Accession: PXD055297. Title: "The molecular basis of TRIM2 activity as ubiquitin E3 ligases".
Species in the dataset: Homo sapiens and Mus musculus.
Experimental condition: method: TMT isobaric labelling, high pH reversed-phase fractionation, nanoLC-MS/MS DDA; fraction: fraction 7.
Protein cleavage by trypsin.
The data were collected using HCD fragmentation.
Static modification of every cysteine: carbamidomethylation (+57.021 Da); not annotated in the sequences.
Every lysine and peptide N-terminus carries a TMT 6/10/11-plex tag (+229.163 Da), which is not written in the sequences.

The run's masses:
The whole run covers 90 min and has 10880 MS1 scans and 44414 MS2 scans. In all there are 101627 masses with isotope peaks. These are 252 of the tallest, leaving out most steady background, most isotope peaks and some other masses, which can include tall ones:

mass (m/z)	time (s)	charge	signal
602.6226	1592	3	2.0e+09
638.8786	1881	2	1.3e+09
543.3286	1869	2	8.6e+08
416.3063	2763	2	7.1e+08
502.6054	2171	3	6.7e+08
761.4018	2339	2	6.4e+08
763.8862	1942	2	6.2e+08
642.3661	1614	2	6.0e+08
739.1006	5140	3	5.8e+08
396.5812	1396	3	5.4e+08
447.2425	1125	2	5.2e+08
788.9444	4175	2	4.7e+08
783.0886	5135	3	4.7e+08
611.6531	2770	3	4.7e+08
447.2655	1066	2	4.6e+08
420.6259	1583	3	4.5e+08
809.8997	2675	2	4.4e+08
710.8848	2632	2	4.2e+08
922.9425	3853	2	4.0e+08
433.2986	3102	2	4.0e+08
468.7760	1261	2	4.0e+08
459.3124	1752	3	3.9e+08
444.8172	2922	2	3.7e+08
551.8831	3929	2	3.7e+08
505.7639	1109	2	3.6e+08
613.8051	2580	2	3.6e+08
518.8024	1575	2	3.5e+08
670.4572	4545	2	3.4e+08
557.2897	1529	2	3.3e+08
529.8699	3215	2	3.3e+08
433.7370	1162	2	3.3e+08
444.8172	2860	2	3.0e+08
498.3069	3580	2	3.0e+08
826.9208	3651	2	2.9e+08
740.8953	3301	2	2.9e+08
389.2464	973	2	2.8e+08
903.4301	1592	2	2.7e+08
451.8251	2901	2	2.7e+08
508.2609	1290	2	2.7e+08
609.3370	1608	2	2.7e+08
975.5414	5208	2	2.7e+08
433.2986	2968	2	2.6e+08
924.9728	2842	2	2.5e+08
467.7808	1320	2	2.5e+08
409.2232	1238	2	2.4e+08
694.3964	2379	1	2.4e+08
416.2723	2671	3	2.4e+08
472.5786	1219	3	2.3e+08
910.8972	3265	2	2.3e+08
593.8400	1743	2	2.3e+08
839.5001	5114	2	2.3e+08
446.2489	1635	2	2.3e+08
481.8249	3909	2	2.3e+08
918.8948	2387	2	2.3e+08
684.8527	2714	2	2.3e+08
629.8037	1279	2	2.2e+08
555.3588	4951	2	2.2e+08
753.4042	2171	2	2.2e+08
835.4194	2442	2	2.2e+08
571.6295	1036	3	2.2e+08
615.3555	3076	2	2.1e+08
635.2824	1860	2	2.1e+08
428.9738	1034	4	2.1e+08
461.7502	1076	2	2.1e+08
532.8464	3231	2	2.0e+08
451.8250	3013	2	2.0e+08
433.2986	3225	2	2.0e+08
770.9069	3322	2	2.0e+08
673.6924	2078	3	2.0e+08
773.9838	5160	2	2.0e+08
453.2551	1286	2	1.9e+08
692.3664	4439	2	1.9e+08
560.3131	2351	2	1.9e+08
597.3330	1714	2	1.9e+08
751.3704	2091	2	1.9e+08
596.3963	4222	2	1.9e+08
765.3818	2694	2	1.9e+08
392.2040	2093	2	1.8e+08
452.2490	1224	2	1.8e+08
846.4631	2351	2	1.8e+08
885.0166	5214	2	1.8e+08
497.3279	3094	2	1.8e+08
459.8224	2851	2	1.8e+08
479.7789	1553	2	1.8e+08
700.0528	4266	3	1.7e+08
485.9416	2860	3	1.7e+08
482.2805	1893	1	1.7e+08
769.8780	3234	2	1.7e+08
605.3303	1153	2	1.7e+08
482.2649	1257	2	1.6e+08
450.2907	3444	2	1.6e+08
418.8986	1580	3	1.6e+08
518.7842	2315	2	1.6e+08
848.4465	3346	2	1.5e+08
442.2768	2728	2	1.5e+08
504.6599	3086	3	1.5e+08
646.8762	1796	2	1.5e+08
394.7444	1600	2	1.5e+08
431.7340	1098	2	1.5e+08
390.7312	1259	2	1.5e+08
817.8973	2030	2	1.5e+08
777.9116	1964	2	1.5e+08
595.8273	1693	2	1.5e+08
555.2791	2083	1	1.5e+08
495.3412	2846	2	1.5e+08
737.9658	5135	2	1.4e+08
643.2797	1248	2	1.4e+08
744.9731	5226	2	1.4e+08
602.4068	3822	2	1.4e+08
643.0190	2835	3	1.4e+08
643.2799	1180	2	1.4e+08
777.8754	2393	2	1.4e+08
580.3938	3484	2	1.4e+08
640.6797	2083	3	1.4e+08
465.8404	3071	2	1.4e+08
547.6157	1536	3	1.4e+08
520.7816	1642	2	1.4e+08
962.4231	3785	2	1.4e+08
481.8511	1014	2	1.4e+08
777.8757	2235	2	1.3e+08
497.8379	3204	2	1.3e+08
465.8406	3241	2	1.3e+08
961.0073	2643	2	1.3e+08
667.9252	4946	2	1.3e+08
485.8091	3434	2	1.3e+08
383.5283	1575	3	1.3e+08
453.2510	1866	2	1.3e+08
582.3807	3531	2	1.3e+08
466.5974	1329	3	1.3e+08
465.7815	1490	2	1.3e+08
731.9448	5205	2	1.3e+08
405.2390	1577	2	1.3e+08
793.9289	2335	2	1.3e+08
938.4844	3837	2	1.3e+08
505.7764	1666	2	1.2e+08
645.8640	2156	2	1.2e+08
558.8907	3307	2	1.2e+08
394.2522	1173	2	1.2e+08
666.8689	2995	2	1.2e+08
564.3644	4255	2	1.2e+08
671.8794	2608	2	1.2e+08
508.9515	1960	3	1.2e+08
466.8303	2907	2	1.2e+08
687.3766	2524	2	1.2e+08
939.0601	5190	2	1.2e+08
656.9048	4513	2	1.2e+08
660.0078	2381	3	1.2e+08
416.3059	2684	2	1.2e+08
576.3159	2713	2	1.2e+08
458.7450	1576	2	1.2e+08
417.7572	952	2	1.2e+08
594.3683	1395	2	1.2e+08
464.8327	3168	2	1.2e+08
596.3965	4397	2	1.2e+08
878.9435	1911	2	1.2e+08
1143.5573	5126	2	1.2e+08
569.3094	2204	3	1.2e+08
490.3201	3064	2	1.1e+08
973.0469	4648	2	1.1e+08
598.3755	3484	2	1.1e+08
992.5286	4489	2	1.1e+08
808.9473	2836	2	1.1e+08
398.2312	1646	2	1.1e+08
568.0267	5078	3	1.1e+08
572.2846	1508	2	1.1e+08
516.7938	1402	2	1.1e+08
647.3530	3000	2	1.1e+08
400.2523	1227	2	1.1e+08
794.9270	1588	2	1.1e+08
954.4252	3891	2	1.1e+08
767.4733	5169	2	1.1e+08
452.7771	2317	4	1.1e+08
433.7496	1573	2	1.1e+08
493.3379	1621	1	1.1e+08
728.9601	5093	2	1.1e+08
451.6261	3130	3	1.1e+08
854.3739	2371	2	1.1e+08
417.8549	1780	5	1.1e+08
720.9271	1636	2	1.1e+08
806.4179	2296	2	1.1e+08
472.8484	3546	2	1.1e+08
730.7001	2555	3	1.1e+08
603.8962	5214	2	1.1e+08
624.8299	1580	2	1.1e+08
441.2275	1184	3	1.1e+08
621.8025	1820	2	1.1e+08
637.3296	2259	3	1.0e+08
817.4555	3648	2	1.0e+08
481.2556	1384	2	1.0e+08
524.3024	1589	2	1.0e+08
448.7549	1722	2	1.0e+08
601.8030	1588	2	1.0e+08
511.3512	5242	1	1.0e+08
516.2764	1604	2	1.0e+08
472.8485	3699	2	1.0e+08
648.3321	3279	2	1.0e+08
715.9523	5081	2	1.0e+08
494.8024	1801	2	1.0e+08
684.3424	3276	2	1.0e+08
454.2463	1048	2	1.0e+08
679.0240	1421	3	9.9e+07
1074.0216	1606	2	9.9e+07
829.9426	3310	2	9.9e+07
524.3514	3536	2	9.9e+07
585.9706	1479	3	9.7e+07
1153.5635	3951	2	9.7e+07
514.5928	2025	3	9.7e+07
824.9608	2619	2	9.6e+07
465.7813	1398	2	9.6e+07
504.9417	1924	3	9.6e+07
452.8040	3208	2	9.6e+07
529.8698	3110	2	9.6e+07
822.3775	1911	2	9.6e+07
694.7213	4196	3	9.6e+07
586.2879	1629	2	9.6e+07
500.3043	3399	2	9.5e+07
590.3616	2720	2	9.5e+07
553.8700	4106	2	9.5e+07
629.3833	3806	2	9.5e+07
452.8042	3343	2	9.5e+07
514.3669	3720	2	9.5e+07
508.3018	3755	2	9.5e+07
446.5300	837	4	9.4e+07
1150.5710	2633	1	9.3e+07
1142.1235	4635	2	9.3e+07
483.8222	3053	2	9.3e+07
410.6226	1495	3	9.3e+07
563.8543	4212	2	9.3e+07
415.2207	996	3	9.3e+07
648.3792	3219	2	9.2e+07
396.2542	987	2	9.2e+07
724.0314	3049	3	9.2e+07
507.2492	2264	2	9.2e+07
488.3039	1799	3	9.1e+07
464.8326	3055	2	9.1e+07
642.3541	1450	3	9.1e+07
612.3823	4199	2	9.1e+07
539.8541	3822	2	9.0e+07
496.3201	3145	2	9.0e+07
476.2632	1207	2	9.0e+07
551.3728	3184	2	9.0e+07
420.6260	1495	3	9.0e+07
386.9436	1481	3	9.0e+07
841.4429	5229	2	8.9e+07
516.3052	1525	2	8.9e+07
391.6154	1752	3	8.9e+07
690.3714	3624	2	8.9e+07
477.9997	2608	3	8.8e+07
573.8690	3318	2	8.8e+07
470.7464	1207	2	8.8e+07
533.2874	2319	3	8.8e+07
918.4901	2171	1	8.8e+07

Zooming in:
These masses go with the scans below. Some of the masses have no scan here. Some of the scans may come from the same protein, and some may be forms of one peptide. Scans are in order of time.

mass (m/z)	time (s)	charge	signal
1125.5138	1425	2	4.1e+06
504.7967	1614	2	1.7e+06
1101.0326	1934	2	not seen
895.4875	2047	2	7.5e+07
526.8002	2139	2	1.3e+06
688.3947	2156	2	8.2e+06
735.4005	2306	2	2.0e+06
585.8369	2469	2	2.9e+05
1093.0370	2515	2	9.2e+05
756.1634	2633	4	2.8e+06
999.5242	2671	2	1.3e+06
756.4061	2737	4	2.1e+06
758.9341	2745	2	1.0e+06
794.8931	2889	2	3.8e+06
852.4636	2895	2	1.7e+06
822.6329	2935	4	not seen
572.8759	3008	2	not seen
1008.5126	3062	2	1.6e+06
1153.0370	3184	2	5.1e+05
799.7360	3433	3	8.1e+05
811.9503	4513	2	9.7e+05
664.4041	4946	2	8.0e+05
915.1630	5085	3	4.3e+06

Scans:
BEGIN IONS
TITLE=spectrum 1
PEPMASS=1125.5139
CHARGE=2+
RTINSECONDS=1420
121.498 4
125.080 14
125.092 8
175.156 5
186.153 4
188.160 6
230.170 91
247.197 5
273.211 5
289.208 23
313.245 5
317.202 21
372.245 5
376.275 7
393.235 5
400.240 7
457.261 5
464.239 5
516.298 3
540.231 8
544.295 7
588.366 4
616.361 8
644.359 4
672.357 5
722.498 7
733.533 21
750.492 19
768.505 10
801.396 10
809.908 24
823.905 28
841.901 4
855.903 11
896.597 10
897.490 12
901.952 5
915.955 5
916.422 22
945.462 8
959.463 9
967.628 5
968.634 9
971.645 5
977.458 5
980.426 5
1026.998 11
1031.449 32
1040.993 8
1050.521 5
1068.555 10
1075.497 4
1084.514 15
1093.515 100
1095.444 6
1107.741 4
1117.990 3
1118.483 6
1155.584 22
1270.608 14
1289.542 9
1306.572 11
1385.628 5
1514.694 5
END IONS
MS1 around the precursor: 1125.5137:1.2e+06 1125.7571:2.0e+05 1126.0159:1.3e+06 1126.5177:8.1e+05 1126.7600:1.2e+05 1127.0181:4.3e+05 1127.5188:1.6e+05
Labelled peaks:
y5 540.231
y6 897.490
y8 1068.555
y9 1155.584
y10 1270.608
y11 1385.628
y12 1514.694
b1 317.202
b2 464.239
b7 980.426
b8 1095.444
b12^2 855.903
b2-CH4SO 400.240
b3-CH4SO 457.261
b4-CH4SO 544.295
b5-CH4SO 672.357
b6-CH4SO 801.396
b7-CH4SO 916.422
b8-CH4SO 1031.449
b9-CH4SO 1118.483
b11-CH4SO 1289.542
a1 289.208
parent-CH4SO^2 1093.515
intact tag 230.170
Candidates:
- SM(+15.99)GSQEDDSGNKPSSYS (prob. 0.99)
Source protein: COP9 signalosome complex subunit 3 (Cops3, O88543)

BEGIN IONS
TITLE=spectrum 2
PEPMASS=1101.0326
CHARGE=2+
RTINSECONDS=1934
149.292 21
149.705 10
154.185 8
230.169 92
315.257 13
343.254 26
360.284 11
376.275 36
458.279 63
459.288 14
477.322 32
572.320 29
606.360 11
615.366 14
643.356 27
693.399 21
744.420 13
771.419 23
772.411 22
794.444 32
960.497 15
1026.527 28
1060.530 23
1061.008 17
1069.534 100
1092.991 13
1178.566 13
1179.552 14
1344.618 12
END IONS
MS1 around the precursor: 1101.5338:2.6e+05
Labelled peaks:
y1 376.275
y2 477.322
y3 606.360
y4 693.399
y5 794.444
b1 343.254
b2 458.279
b3 572.320
b4 643.356
b5 771.419
y9-CH4SO 1178.566
a1 315.257
a4 615.366
intact tag 230.169
Candidates:
- LDNAQTSGM(+15.99)EDTSETK (prob. 0.99)
Source protein: Remodeling and spacing factor 1 (Rsf1, E9PWW9)

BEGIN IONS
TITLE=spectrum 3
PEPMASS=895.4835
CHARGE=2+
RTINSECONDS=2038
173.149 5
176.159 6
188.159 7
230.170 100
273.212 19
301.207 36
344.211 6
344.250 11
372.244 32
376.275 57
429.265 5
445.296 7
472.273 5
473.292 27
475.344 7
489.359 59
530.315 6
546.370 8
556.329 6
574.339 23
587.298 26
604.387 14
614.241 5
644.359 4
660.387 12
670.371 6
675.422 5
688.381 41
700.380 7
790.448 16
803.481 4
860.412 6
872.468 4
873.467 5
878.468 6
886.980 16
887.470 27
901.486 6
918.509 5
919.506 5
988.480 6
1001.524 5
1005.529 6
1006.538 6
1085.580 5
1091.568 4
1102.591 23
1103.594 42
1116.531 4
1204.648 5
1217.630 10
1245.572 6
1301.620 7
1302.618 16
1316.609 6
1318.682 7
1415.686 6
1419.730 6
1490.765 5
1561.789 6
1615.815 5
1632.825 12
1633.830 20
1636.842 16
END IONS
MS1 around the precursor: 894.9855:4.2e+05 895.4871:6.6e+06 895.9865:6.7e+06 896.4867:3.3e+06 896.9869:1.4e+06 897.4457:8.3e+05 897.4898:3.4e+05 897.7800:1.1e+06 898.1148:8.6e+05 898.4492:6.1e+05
Labelled peaks:
y1 376.275
y2 489.359
y3 604.387
y5 790.448
y6 918.509
y8 1102.591
b1 301.207
b2 372.244
b3 473.292
b4 574.339
b5 688.381
b7 872.468
b11 1301.620
y6-NH3 901.486
b4-H2O 556.329
b5-H2O 670.371
a1 273.212
a2 344.250
a3 445.296
a5 660.387
parent-NH3^2 886.980
int. PSQGED 614.241
intact tag 230.170
y6 isotope 919.506
Candidates:
- AATTNPSQGEDLK (prob. 0.99)
Source protein: Neural cell adhesion molecule 1 (Ncam1, P13595)
Probably mixed in: NQDLCQQEAVK, 2+, precursor 895.98. Ions: b2 472.273, y2 475.344, b3 587.298, y4 675.422, b4 700.380, y5 803.481, b5 860.412, y7 1091.568, b7 1116.531, y8 1204.648, b8 1245.572, b9 1316.609, b10 1415.686

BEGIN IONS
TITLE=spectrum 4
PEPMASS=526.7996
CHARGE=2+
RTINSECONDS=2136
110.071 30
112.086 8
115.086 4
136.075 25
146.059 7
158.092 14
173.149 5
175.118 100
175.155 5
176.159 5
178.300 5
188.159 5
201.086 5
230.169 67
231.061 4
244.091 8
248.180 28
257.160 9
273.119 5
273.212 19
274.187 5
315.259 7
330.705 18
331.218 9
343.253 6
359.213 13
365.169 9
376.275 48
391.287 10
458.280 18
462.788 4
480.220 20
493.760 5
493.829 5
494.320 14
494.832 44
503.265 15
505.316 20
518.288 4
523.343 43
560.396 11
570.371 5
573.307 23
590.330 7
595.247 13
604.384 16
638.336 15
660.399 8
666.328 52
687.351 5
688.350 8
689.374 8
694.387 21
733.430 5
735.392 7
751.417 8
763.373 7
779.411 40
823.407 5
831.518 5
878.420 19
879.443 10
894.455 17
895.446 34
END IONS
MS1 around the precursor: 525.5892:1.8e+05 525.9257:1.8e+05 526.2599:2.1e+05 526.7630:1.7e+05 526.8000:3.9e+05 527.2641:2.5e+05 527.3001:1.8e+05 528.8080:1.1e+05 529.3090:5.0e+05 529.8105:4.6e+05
Labelled peaks:
y1 175.118
y2 274.187
y6 694.387
b1 359.213
b3 503.265
b4 666.328
b5 779.411
y1-NH3 158.092
y2-NH3 257.160
a1 331.218
a4 638.336
a5 751.417
parent-NH3^2 518.288
immonium R-NH3 112.086
immonium Y 136.075
intact tag 230.169
Candidates:
- EGSYLVR (prob. 0.90)
Source protein: SH2 domain-containing adapter protein D (Shd, O88834)

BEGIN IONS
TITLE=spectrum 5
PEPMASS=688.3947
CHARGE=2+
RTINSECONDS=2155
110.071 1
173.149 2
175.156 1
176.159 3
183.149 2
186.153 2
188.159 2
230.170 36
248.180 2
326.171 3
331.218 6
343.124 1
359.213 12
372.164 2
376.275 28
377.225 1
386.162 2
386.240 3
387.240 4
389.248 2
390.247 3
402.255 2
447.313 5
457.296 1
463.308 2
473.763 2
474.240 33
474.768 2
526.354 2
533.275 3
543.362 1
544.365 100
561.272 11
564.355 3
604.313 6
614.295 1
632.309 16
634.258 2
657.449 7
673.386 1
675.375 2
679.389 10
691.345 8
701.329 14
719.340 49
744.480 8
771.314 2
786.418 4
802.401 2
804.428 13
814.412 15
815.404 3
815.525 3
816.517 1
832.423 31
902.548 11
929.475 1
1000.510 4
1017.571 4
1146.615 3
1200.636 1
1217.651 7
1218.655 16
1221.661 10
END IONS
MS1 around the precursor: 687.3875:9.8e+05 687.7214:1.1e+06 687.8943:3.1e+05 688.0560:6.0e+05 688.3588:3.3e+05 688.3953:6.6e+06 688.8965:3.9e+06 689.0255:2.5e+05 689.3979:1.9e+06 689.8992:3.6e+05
Labelled peaks:
y1 376.275
y2 447.313
y3 544.365
y4 657.449
y5 744.480
y6 815.525
y7 902.548
y8 1017.571
b1 359.213
b2 474.240
b3 561.272
b4 632.309
b5 719.340
b6 832.423
b7 929.475
b8 1000.510
y3-H2O 526.354
b4-H2O 614.295
b5-H2O 701.329
b6-H2O 814.412
a1 331.218
a3 533.275
a4 604.313
a5 691.345
a6 804.428
parent-H2O^2 679.389
intact tag 230.170
Candidates:
- EDSASIPAK (prob. 0.99)
Source protein: Remodeling and spacing factor 1 (Rsf1, E9PWW9)

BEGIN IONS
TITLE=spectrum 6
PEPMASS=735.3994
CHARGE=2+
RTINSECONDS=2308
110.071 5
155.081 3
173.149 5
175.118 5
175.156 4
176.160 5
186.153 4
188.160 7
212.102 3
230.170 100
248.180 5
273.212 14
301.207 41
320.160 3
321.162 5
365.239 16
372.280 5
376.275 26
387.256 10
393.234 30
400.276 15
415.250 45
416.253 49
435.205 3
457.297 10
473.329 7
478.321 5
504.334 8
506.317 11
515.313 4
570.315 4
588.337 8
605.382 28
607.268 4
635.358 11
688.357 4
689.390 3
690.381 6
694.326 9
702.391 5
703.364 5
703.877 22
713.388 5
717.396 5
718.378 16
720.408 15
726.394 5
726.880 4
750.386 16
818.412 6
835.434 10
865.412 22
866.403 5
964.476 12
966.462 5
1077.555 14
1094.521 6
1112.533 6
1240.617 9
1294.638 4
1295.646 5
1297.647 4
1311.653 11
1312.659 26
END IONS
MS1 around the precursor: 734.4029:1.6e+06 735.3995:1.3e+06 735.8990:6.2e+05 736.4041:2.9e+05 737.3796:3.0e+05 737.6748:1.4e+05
Labelled peaks:
y1 376.275
y2 504.334
y3 605.382
y4 720.408
y5 835.434
y6 964.476
y7 1077.555
b1 393.234
b2 506.317
b3 635.358
b4 750.386
b5 865.412
b6 966.462
b7 1094.521
y4-H2O 702.391
y5-NH3 818.412
a1 365.239
a2 478.321
parent-H2O^2 726.394
parent-NH3^2 726.880
intact tag 230.170
Candidates:
- YIEDDTQK (prob. 0.99)
Source protein: Guanine nucleotide exchange factor C9orf72 homolog (C9orf72, Q6DFW0)

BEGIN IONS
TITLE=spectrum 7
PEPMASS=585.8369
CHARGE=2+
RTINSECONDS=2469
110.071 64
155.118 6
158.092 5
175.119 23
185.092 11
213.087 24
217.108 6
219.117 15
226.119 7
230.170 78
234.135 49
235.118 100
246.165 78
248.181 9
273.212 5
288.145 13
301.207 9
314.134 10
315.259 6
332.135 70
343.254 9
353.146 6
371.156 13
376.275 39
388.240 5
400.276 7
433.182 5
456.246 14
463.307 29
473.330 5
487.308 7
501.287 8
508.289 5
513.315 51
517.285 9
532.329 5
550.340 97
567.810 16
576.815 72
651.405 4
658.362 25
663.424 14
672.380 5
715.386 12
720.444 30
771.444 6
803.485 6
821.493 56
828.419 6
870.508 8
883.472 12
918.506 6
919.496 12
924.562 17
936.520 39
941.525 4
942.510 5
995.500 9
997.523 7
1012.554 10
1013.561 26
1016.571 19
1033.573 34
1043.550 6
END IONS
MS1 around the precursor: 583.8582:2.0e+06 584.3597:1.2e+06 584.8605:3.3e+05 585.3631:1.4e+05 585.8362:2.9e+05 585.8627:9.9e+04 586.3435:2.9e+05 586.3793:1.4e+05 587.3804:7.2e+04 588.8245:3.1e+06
Labelled peaks:
y1 175.119
y5 513.315
y8 828.419
b1 343.254
b4 658.362
b5 715.386
b7 883.472
y1-NH3 158.092
a1 315.259
intact tag 230.170
Candidates:
- LAEDGPAIR (prob. 0.90)
Source protein: Membrane-associated guanylate kinase, WW and PDZ domain-containing protein 2 (Magi2, Q9WVQ1)

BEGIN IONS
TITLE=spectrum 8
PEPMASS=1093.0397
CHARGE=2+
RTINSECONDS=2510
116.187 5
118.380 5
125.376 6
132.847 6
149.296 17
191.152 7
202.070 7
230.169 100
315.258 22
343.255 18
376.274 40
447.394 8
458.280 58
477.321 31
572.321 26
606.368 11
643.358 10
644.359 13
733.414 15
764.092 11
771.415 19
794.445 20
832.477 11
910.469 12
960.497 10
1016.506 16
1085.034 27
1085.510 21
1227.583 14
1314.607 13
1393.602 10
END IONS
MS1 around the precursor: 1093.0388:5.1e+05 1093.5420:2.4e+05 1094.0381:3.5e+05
Relative to scan 2, this peptide measures about 15.99 Da lighter. The peaks in common include that scan's b2, b3, b4, b5, y1, y2, y3 and y5.
Labelled peaks:
y1 376.274
y2 477.321
y3 606.368
y5 794.445
b1 343.255
b2 458.280
b3 572.321
b4 643.358
b5 771.415
b8 1016.506
a1 315.258
intact tag 230.169
Candidates:
- LDNAQTSGMEDTSETK (prob. 0.99)
Source protein: Remodeling and spacing factor 1 (Rsf1, E9PWW9)

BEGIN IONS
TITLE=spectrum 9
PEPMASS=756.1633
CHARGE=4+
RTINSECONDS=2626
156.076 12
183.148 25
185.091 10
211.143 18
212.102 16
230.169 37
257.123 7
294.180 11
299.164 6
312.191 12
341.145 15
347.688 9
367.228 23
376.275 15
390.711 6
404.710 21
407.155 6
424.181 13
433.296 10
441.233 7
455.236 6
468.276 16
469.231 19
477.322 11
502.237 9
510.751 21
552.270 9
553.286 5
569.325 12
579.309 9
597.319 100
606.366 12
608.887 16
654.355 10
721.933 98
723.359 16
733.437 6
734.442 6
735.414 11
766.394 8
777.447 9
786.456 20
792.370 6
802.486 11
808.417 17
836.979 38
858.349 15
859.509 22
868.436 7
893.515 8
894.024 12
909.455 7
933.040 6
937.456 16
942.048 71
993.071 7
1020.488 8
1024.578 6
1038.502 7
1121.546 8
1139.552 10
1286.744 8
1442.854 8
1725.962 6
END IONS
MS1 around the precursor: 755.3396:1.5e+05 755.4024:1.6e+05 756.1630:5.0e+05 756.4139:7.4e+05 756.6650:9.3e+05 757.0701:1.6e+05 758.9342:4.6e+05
Labelled peaks:
y1 376.275
y2 477.322
y3 606.366
y5 802.486
y6 859.509
y7^2 608.887
y9 1442.854
y9^2 721.933
y10^2 786.456
y11^2 836.979
y12^2 893.515
y13^2 942.048
b1 367.228
b2 468.276
b3 597.319
b3^2 299.164
b4^2 347.688
b5 808.417
b5^2 404.710
b6 937.456
b6^2 469.231
b7 1038.502
b8 1139.552
y10-H2O^2 777.447
y13-H2O^2 933.040
b3-H2O 579.309
b7-H2O 1020.488
b7-H2O^2 510.751
b8-H2O 1121.546
a3 569.325
a6 909.455
int. PL-CO 183.148
int. PL 211.143
int. PN 212.102
int. TPL-H2O 294.180
int. TPL 312.191
int. EPN 341.145
int. PLTE 441.233
intact tag 230.169
y12^2 isotope 894.024
Candidates:
- HTEPNETTPLTEPEKGPVETK (prob. 0.99)
Source protein: a variant or close relative of Neural cell adhesion molecule 1 (Ncam1, P13595)

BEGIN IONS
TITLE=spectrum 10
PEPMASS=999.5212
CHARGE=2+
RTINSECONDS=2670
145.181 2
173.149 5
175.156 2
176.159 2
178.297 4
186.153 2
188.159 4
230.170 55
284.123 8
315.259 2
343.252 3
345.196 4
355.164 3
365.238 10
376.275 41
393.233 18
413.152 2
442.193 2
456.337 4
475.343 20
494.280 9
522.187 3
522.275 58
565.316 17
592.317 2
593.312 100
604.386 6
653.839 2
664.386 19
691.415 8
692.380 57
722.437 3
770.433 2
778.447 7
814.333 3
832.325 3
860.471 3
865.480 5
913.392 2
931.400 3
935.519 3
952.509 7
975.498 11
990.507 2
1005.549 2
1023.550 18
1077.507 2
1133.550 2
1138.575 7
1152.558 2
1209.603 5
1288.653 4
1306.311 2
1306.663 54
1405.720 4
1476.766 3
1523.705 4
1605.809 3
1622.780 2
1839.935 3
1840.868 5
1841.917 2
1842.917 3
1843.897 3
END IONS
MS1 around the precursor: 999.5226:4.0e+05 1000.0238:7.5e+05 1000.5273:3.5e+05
Labelled peaks:
y1 376.275
y2 475.343
y3 604.386
y4 691.415
y5 778.447
y6 865.480
y7 952.509
y8 1023.550
y9 1138.575
y10 1209.603
y11 1306.663
y11^2 653.839
y12 1405.720
y13 1476.766
y14 1605.809
b1 393.233
b2 522.275
b3 593.312
b4 692.380
b6 860.471
b7 975.498
b9 1133.550
b13 1523.705
b14 1622.780
y8-H2O 1005.549
y11-H2O 1288.653
a1 365.238
a2 494.280
a3 565.316
a4 664.386
parent-H2O^2 990.507
int. PAD 284.123
int. PADAS 442.193
intact tag 230.170
Candidates:
- YEAVPADASSSSEVK (prob. 0.99)
Source protein: Developmental pluripotency-associated protein 4 (Dppa4, Q8CCG4)

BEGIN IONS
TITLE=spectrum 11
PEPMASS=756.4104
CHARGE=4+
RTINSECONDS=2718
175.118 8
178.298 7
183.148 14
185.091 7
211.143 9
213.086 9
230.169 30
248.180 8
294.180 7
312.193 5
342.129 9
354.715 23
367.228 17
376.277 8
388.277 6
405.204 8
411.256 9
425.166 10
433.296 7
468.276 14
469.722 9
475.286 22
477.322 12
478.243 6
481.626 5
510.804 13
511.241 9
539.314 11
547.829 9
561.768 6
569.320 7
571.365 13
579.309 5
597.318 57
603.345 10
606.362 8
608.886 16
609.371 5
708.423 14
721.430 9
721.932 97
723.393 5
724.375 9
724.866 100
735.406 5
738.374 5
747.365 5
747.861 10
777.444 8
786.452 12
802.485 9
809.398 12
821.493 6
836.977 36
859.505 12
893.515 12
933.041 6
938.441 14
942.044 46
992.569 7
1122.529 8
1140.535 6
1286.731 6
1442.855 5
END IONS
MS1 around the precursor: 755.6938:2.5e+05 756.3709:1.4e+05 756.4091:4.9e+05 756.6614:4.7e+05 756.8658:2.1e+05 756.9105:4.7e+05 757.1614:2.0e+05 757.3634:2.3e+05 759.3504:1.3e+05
Against scan 9, this peptide measures about 0.99 Da heavier. The peaks in common include that scan's y6, y7^2, y9, y9^2, y10^2, y11^2, y12^2 and y13^2. Shifted by that mass, divided by the ion's charge: that scan's b5 to 809.398, b5^2 to 405.204, b6 to 938.441, b6^2 to 469.722, b8 to 1140.535.
Labelled peaks:
y1 376.277
y2 477.322
y3 606.362
y5 802.485
y6 859.505
y7^2 608.886
y9 1442.855
y9^2 721.932
y9^3 481.626
y10^2 786.452
y11^2 836.977
y12^2 893.515
y13^2 942.044
y14^2 992.569
b1 367.228
b2 468.276
b3 597.318
b5 809.398
b5^2 405.204
b6 938.441
b6^2 469.722
b8 1140.535
y10-H2O^2 777.444
y13-H2O^2 933.041
b3-H2O 579.309
b7-H2O^2 511.241
b8-H2O 1122.529
b8-H2O^2 561.768
a3 569.320
int. PL-CO 183.148
int. PN(+0.98)-CO 185.091
int. PL 211.143
int. PN(+0.98) 213.086
int. TPL-H2O 294.180
int. TPL 312.193
int. EPN(+0.98) 342.129
intact tag 230.169
Candidates:
- HTEPN(+0.98)ETTPLTEPEKGPVETK (prob. 0.95)
Source protein: a variant or close relative of Neural cell adhesion molecule 1 (Ncam1, P13595)

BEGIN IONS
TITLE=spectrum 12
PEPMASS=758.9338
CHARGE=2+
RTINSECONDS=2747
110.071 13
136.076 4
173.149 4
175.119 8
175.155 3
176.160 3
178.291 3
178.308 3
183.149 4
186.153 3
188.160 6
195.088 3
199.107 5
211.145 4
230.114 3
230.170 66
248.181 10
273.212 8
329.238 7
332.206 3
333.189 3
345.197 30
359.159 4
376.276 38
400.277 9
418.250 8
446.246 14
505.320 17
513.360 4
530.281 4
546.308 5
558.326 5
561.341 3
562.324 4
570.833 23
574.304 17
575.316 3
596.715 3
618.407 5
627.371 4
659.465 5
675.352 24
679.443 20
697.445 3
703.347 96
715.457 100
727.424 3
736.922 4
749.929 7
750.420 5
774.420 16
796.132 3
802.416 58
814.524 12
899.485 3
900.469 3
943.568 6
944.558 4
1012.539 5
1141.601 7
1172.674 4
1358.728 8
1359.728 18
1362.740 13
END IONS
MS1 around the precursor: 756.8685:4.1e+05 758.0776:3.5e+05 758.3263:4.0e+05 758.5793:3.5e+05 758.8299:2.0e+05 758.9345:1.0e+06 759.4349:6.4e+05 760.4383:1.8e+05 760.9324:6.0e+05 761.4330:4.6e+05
Labelled peaks:
y1 376.276
y2 505.320
y3 618.407
y4 715.457
y5 814.524
y6 943.568
y8 1172.674
b1 345.197
b2 446.246
b3 574.304
b4 703.347
b5 802.416
b8 1141.601
y4-H2O 697.445
a2 418.250
a3 546.308
a4 675.352
a5 774.420
parent-H2O^2 749.929
parent-NH3^2 750.420
int. PL-CO 183.149
int. PL 211.145
int. TQ 230.114
int. TQE 359.159
intact tag 230.170
Candidates:
- DTQEVPLEK (prob. 0.99)
Source protein: YTH domain-containing family protein 1 (Ythdf1, P59326) (or a close relative)

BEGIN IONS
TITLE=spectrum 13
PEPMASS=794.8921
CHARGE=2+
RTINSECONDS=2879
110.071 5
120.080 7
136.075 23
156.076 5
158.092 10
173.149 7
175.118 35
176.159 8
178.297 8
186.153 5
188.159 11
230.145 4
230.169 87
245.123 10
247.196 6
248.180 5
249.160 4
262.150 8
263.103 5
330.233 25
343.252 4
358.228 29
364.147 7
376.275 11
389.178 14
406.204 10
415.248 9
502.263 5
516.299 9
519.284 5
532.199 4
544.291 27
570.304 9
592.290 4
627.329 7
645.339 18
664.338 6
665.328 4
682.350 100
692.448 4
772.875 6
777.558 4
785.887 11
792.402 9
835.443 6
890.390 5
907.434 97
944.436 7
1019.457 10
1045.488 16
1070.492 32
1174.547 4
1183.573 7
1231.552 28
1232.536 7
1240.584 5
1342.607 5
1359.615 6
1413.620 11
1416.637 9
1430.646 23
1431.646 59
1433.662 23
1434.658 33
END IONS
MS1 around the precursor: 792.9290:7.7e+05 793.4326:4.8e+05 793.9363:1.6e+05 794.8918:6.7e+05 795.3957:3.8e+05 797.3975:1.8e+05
Labelled peaks:
y1 175.118
y2 262.150
y4 406.204
y5 519.284
y6 682.350
y8 944.436
y9 1045.488
y10 1174.547
y11 1231.552
b1 358.228
b2 415.248
b3 544.291
b4 645.339
b5 792.402
b6 907.434
b7 1070.492
b8 1183.573
b9 1240.584
y1-NH3 158.092
y2-NH3 245.123
y4-NH3 389.178
y5-NH3 502.263
y6-H2O 664.338
y6-NH3 665.328
b4-H2O 627.329
a1 330.233
a3 516.299
parent-H2O^2 785.887
int. FD 263.103
int. TFD 364.147
immonium F 120.080
immonium Y 136.075
intact tag 230.169
Candidates:
- QGETFDYIGSSR (prob. 0.99)
Source protein: Nicastrin (Ncstn, P57716)

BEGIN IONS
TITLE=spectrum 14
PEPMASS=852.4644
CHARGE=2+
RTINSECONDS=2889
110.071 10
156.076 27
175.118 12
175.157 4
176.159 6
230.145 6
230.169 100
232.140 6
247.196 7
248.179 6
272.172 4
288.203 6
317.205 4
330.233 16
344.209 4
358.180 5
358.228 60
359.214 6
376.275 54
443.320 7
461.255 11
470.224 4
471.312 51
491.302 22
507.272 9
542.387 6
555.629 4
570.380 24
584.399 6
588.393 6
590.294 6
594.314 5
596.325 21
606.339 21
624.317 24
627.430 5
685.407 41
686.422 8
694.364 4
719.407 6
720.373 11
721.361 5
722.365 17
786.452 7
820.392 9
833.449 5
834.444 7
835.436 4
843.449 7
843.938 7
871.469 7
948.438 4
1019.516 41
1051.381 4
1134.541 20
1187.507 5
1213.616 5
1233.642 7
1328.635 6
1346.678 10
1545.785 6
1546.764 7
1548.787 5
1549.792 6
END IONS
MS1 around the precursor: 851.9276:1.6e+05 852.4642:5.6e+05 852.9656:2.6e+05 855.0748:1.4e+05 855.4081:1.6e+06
Labelled peaks:
y1 376.275
y2 491.302
y4 720.373
y5 833.449
y7 1019.516
y8 1134.541
b1 358.228
b2 471.312
b3 570.380
b4 685.407
b6 871.469
b9 1213.616
b10 1328.635
a1 330.233
a2 443.320
a3 542.387
parent-H2O^2 843.449
intact tag 230.169
Candidates:
- QLVN(+0.98)GEINDDK (prob. 0.99)
Source protein: Remodeling and spacing factor 1 (Rsf1, E9PWW9)

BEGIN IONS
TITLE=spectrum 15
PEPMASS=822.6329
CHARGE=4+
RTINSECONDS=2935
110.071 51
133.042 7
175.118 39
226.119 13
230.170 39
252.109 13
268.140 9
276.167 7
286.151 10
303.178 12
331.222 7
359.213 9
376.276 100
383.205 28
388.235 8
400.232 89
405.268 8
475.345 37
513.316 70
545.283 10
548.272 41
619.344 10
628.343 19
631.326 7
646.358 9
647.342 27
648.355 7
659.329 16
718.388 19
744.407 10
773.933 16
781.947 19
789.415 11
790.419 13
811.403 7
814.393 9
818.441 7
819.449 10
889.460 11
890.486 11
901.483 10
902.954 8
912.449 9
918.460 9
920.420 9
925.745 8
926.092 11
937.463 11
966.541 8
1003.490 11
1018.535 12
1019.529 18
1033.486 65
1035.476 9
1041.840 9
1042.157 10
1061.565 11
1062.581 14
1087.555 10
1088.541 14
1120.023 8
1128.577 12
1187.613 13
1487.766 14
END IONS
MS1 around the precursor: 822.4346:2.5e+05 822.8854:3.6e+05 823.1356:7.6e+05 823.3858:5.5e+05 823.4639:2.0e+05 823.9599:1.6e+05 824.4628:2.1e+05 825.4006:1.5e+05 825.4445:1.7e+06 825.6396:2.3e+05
Labelled peaks: none made
Candidates: unassigned

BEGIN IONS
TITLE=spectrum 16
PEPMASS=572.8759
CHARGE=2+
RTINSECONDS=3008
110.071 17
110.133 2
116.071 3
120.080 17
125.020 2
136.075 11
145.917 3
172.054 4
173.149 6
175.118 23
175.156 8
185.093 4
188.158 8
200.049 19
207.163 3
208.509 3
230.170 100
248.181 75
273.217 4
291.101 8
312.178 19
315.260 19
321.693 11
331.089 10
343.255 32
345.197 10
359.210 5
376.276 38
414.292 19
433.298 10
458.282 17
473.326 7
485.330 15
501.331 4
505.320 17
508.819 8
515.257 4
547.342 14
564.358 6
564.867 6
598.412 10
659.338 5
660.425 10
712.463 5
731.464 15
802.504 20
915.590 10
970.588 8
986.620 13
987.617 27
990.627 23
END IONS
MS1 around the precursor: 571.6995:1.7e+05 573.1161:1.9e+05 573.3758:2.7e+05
Labelled peaks:
y1 376.276
y2 433.298
y3 547.342
y4 660.425
y5 731.464
y6 802.504
b1 343.255
b2 414.292
b3 485.330
b4 598.412
b5 712.463
a1 315.260
parent-NH3^2 564.358
intact tag 230.170
Candidates:
- LAALNGK (prob. 0.99)
Source protein: Neural cell adhesion molecule 1 (Ncam1, P13595)

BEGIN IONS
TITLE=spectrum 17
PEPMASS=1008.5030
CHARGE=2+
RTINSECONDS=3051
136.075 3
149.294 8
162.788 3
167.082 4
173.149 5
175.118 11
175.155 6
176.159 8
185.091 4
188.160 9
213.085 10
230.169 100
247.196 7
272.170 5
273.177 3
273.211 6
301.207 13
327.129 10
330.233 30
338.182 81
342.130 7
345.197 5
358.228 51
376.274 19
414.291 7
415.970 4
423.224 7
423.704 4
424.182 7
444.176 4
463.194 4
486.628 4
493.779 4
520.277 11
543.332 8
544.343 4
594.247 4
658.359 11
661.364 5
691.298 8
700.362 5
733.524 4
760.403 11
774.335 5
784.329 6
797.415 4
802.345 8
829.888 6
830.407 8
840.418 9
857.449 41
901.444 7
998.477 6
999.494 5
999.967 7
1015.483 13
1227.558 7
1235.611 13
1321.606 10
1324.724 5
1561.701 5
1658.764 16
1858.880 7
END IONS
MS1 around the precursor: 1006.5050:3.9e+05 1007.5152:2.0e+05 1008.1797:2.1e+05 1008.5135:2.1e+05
Labelled peaks:
y1 175.118
y2 338.182
y6 760.403
y7 857.449
y10 1235.611
y14 1561.701
y15 1658.764
y15^2 829.888
b1 358.228
y7-NH3 840.418
a1 330.233
parent-H2O^2 999.494
int. PGGD 327.129
int. PPLD 423.224
int. PPGGD 424.182
int. PPPLD 520.277
immonium Y 136.075
intact tag 230.169
Candidates:
- QPPGGDYSQPPPLDYR (prob. 0.90)
Source protein: Membrane-associated guanylate kinase, WW and PDZ domain-containing protein 2 (Magi2, Q9WVQ1)
Probably mixed in: AIEDEGGNPDEIEVTSECNKK, 3+, precursor 1007.85. Ions: y1 376.274, b2 414.291, b3 543.332, b4 658.359, b7 901.444, b8 1015.483, b10 1227.558, y7 1324.724

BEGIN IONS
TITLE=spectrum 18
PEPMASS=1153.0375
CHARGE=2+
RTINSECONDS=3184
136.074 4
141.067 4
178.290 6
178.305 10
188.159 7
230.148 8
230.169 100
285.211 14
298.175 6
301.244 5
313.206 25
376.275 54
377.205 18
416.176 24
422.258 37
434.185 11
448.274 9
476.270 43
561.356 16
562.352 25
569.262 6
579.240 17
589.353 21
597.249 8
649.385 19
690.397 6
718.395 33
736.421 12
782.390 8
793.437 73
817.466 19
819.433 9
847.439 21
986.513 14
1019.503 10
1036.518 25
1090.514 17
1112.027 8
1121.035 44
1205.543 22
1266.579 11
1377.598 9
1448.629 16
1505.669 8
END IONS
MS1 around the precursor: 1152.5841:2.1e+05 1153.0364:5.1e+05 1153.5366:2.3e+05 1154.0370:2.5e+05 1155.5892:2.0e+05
Labelled peaks:
y1 376.275
y2 562.352
y3 649.385
y4 736.421
y5 793.437
y7 1036.518
y9 1266.579
b1 377.205
b4 782.390
y7-NH3 1019.503
y10-NH3 1377.598
y11-H2O 1505.669
b2-CH4SO 476.270
b3-CH4SO 589.353
b4-CH4SO 718.395
b5-CH4SO 847.439
b8-CH4SO 1205.543
b10-CH4SO 1448.629
parent-CH4SO^2 1121.035
immonium Y 136.074
intact tag 230.169
Candidates:
- M(+15.99)YIEEQDDQDGSSWK (prob. 0.99)
Source protein: Remodeling and spacing factor 1 (Rsf1, E9PWW9)

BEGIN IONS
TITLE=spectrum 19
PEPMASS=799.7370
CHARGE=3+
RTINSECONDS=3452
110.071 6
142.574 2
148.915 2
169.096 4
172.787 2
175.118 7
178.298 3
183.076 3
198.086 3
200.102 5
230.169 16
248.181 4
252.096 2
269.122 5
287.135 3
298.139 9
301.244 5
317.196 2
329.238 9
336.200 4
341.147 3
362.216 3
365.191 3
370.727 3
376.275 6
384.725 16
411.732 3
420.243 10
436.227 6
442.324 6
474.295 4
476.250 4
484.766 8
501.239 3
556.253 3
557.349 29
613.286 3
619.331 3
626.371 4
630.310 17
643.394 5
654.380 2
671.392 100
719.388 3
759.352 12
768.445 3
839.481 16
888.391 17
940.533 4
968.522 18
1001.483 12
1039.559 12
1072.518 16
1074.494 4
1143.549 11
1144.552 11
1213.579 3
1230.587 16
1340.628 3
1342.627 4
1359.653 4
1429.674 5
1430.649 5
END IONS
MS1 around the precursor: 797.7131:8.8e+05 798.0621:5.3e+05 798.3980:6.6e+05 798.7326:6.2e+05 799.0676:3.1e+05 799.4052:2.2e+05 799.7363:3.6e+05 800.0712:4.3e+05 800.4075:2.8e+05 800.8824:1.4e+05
Labelled peaks: none made
Candidates: unknown

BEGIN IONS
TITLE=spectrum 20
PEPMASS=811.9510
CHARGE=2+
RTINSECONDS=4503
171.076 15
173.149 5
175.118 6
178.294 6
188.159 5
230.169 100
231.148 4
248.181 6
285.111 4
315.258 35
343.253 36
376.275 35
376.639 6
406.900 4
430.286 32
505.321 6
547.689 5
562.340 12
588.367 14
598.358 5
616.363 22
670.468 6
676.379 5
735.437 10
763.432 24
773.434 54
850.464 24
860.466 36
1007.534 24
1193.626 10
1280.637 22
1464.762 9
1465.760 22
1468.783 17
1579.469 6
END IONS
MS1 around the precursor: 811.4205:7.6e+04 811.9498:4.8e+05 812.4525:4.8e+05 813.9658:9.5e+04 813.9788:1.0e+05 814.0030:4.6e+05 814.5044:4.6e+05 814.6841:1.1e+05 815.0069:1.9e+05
Labelled peaks:
y1 376.275
y2 505.321
y3 562.340
y4 676.379
y5 773.434
y6 860.466
y7 1007.534
y9 1280.637
b1 343.253
b2 430.286
b3 616.363
b4 763.432
b5 850.464
b3-H2O 598.358
a1 315.258
a3 588.367
a4 735.437
intact tag 230.169
Candidates:
- ISWFSPNGEK (prob. 0.99)
Source protein: Neural cell adhesion molecule 1 (Ncam1, P13595)

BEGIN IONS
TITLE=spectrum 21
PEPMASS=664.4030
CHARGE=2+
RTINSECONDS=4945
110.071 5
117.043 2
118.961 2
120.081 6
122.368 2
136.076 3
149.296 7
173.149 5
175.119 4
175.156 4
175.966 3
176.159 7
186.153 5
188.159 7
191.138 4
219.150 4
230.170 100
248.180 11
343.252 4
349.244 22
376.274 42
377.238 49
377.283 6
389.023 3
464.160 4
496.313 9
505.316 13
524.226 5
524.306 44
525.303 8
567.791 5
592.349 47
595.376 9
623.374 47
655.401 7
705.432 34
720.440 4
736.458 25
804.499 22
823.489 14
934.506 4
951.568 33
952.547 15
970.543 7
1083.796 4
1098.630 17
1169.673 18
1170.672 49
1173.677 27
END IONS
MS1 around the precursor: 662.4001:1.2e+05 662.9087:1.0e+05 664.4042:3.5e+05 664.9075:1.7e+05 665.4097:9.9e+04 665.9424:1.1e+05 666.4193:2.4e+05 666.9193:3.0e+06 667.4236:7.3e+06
Labelled peaks:
y1 376.274
y2 505.316
y3 592.349
y4 705.432
y5 804.499
y6 951.568
b1 377.238
b2 524.306
b3 623.374
b4 736.458
b5 823.489
a1 349.244
a2 496.313
a3 595.376
parent-H2O^2 655.401
immonium F 120.081
intact tag 230.170
Candidates:
- FFVLSEK (prob. 0.99)
Source protein: Guanine nucleotide exchange factor C9orf72 homolog (C9orf72, Q6DFW0)

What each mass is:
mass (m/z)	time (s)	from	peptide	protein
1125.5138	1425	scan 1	SM(+15.99)GSQEDDSGNKPSSYS	Cops3
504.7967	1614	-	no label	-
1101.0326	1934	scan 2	LDNAQTSGM(+15.99)EDTSETK	Rsf1
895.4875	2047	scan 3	AATTNPSQGEDLK	Ncam1
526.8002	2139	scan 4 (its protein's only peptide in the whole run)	EGSYLVR	Shd (rests on one peptide)
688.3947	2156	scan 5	EDSASIPAK	Rsf1
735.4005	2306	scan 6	YIEDDTQK	C9orf72
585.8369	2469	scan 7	LAEDGPAIR	Magi2
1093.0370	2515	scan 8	LDNAQTSGMEDTSETK	Rsf1
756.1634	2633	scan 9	HTEPNETTPLTEPEKGPVETK	a variant or close relative of Ncam1
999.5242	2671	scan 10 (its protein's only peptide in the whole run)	YEAVPADASSSSEVK	Dppa4 (rests on one peptide)
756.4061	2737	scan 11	HTEPN(+0.98)ETTPLTEPEKGPVETK	a variant or close relative of Ncam1
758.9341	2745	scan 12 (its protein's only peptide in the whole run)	DTQEVPLEK	Ythdf1 (or a close relative) (rests on one peptide)
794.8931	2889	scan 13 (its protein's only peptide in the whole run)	QGETFDYIGSSR	Ncstn (rests on one peptide)
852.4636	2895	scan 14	QLVN(+0.98)GEINDDK	Rsf1
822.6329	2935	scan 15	no label	-
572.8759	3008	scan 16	LAALNGK	Ncam1
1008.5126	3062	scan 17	QPPGGDYSQPPPLDYR	Magi2
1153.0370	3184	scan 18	M(+15.99)YIEEQDDQDGSSWK	Rsf1
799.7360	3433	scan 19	no label	-
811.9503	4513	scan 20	ISWFSPNGEK	Ncam1
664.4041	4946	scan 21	FFVLSEK	C9orf72
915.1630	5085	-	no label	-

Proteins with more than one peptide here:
- Scans 2, 5, 8, 14 and 18: 4 peptides of Remodeling and spacing factor 1 (Rsf1, E9PWW9). These scans cover residues 180-194, 444-454, 473-481 and 686-701 of its 1441 residues.
- Scans 3, 9, 11, 16 and 20: 4 peptides of Neural cell adhesion molecule 1 (Ncam1, P13595) or of its close relatives.
- Scans 6 and 21: 2 peptides of Guanine nucleotide exchange factor C9orf72 homolog (C9orf72, Q6DFW0). These scans cover residues 84-90 and 415-422 of its 481 residues.
- Scans 7 and 17: 2 peptides of Membrane-associated guanylate kinase, WW and PDZ domain-containing protein 2 (Magi2, Q9WVQ1). These scans cover residues 1100-1115 and 1168-1176 of its 1275 residues.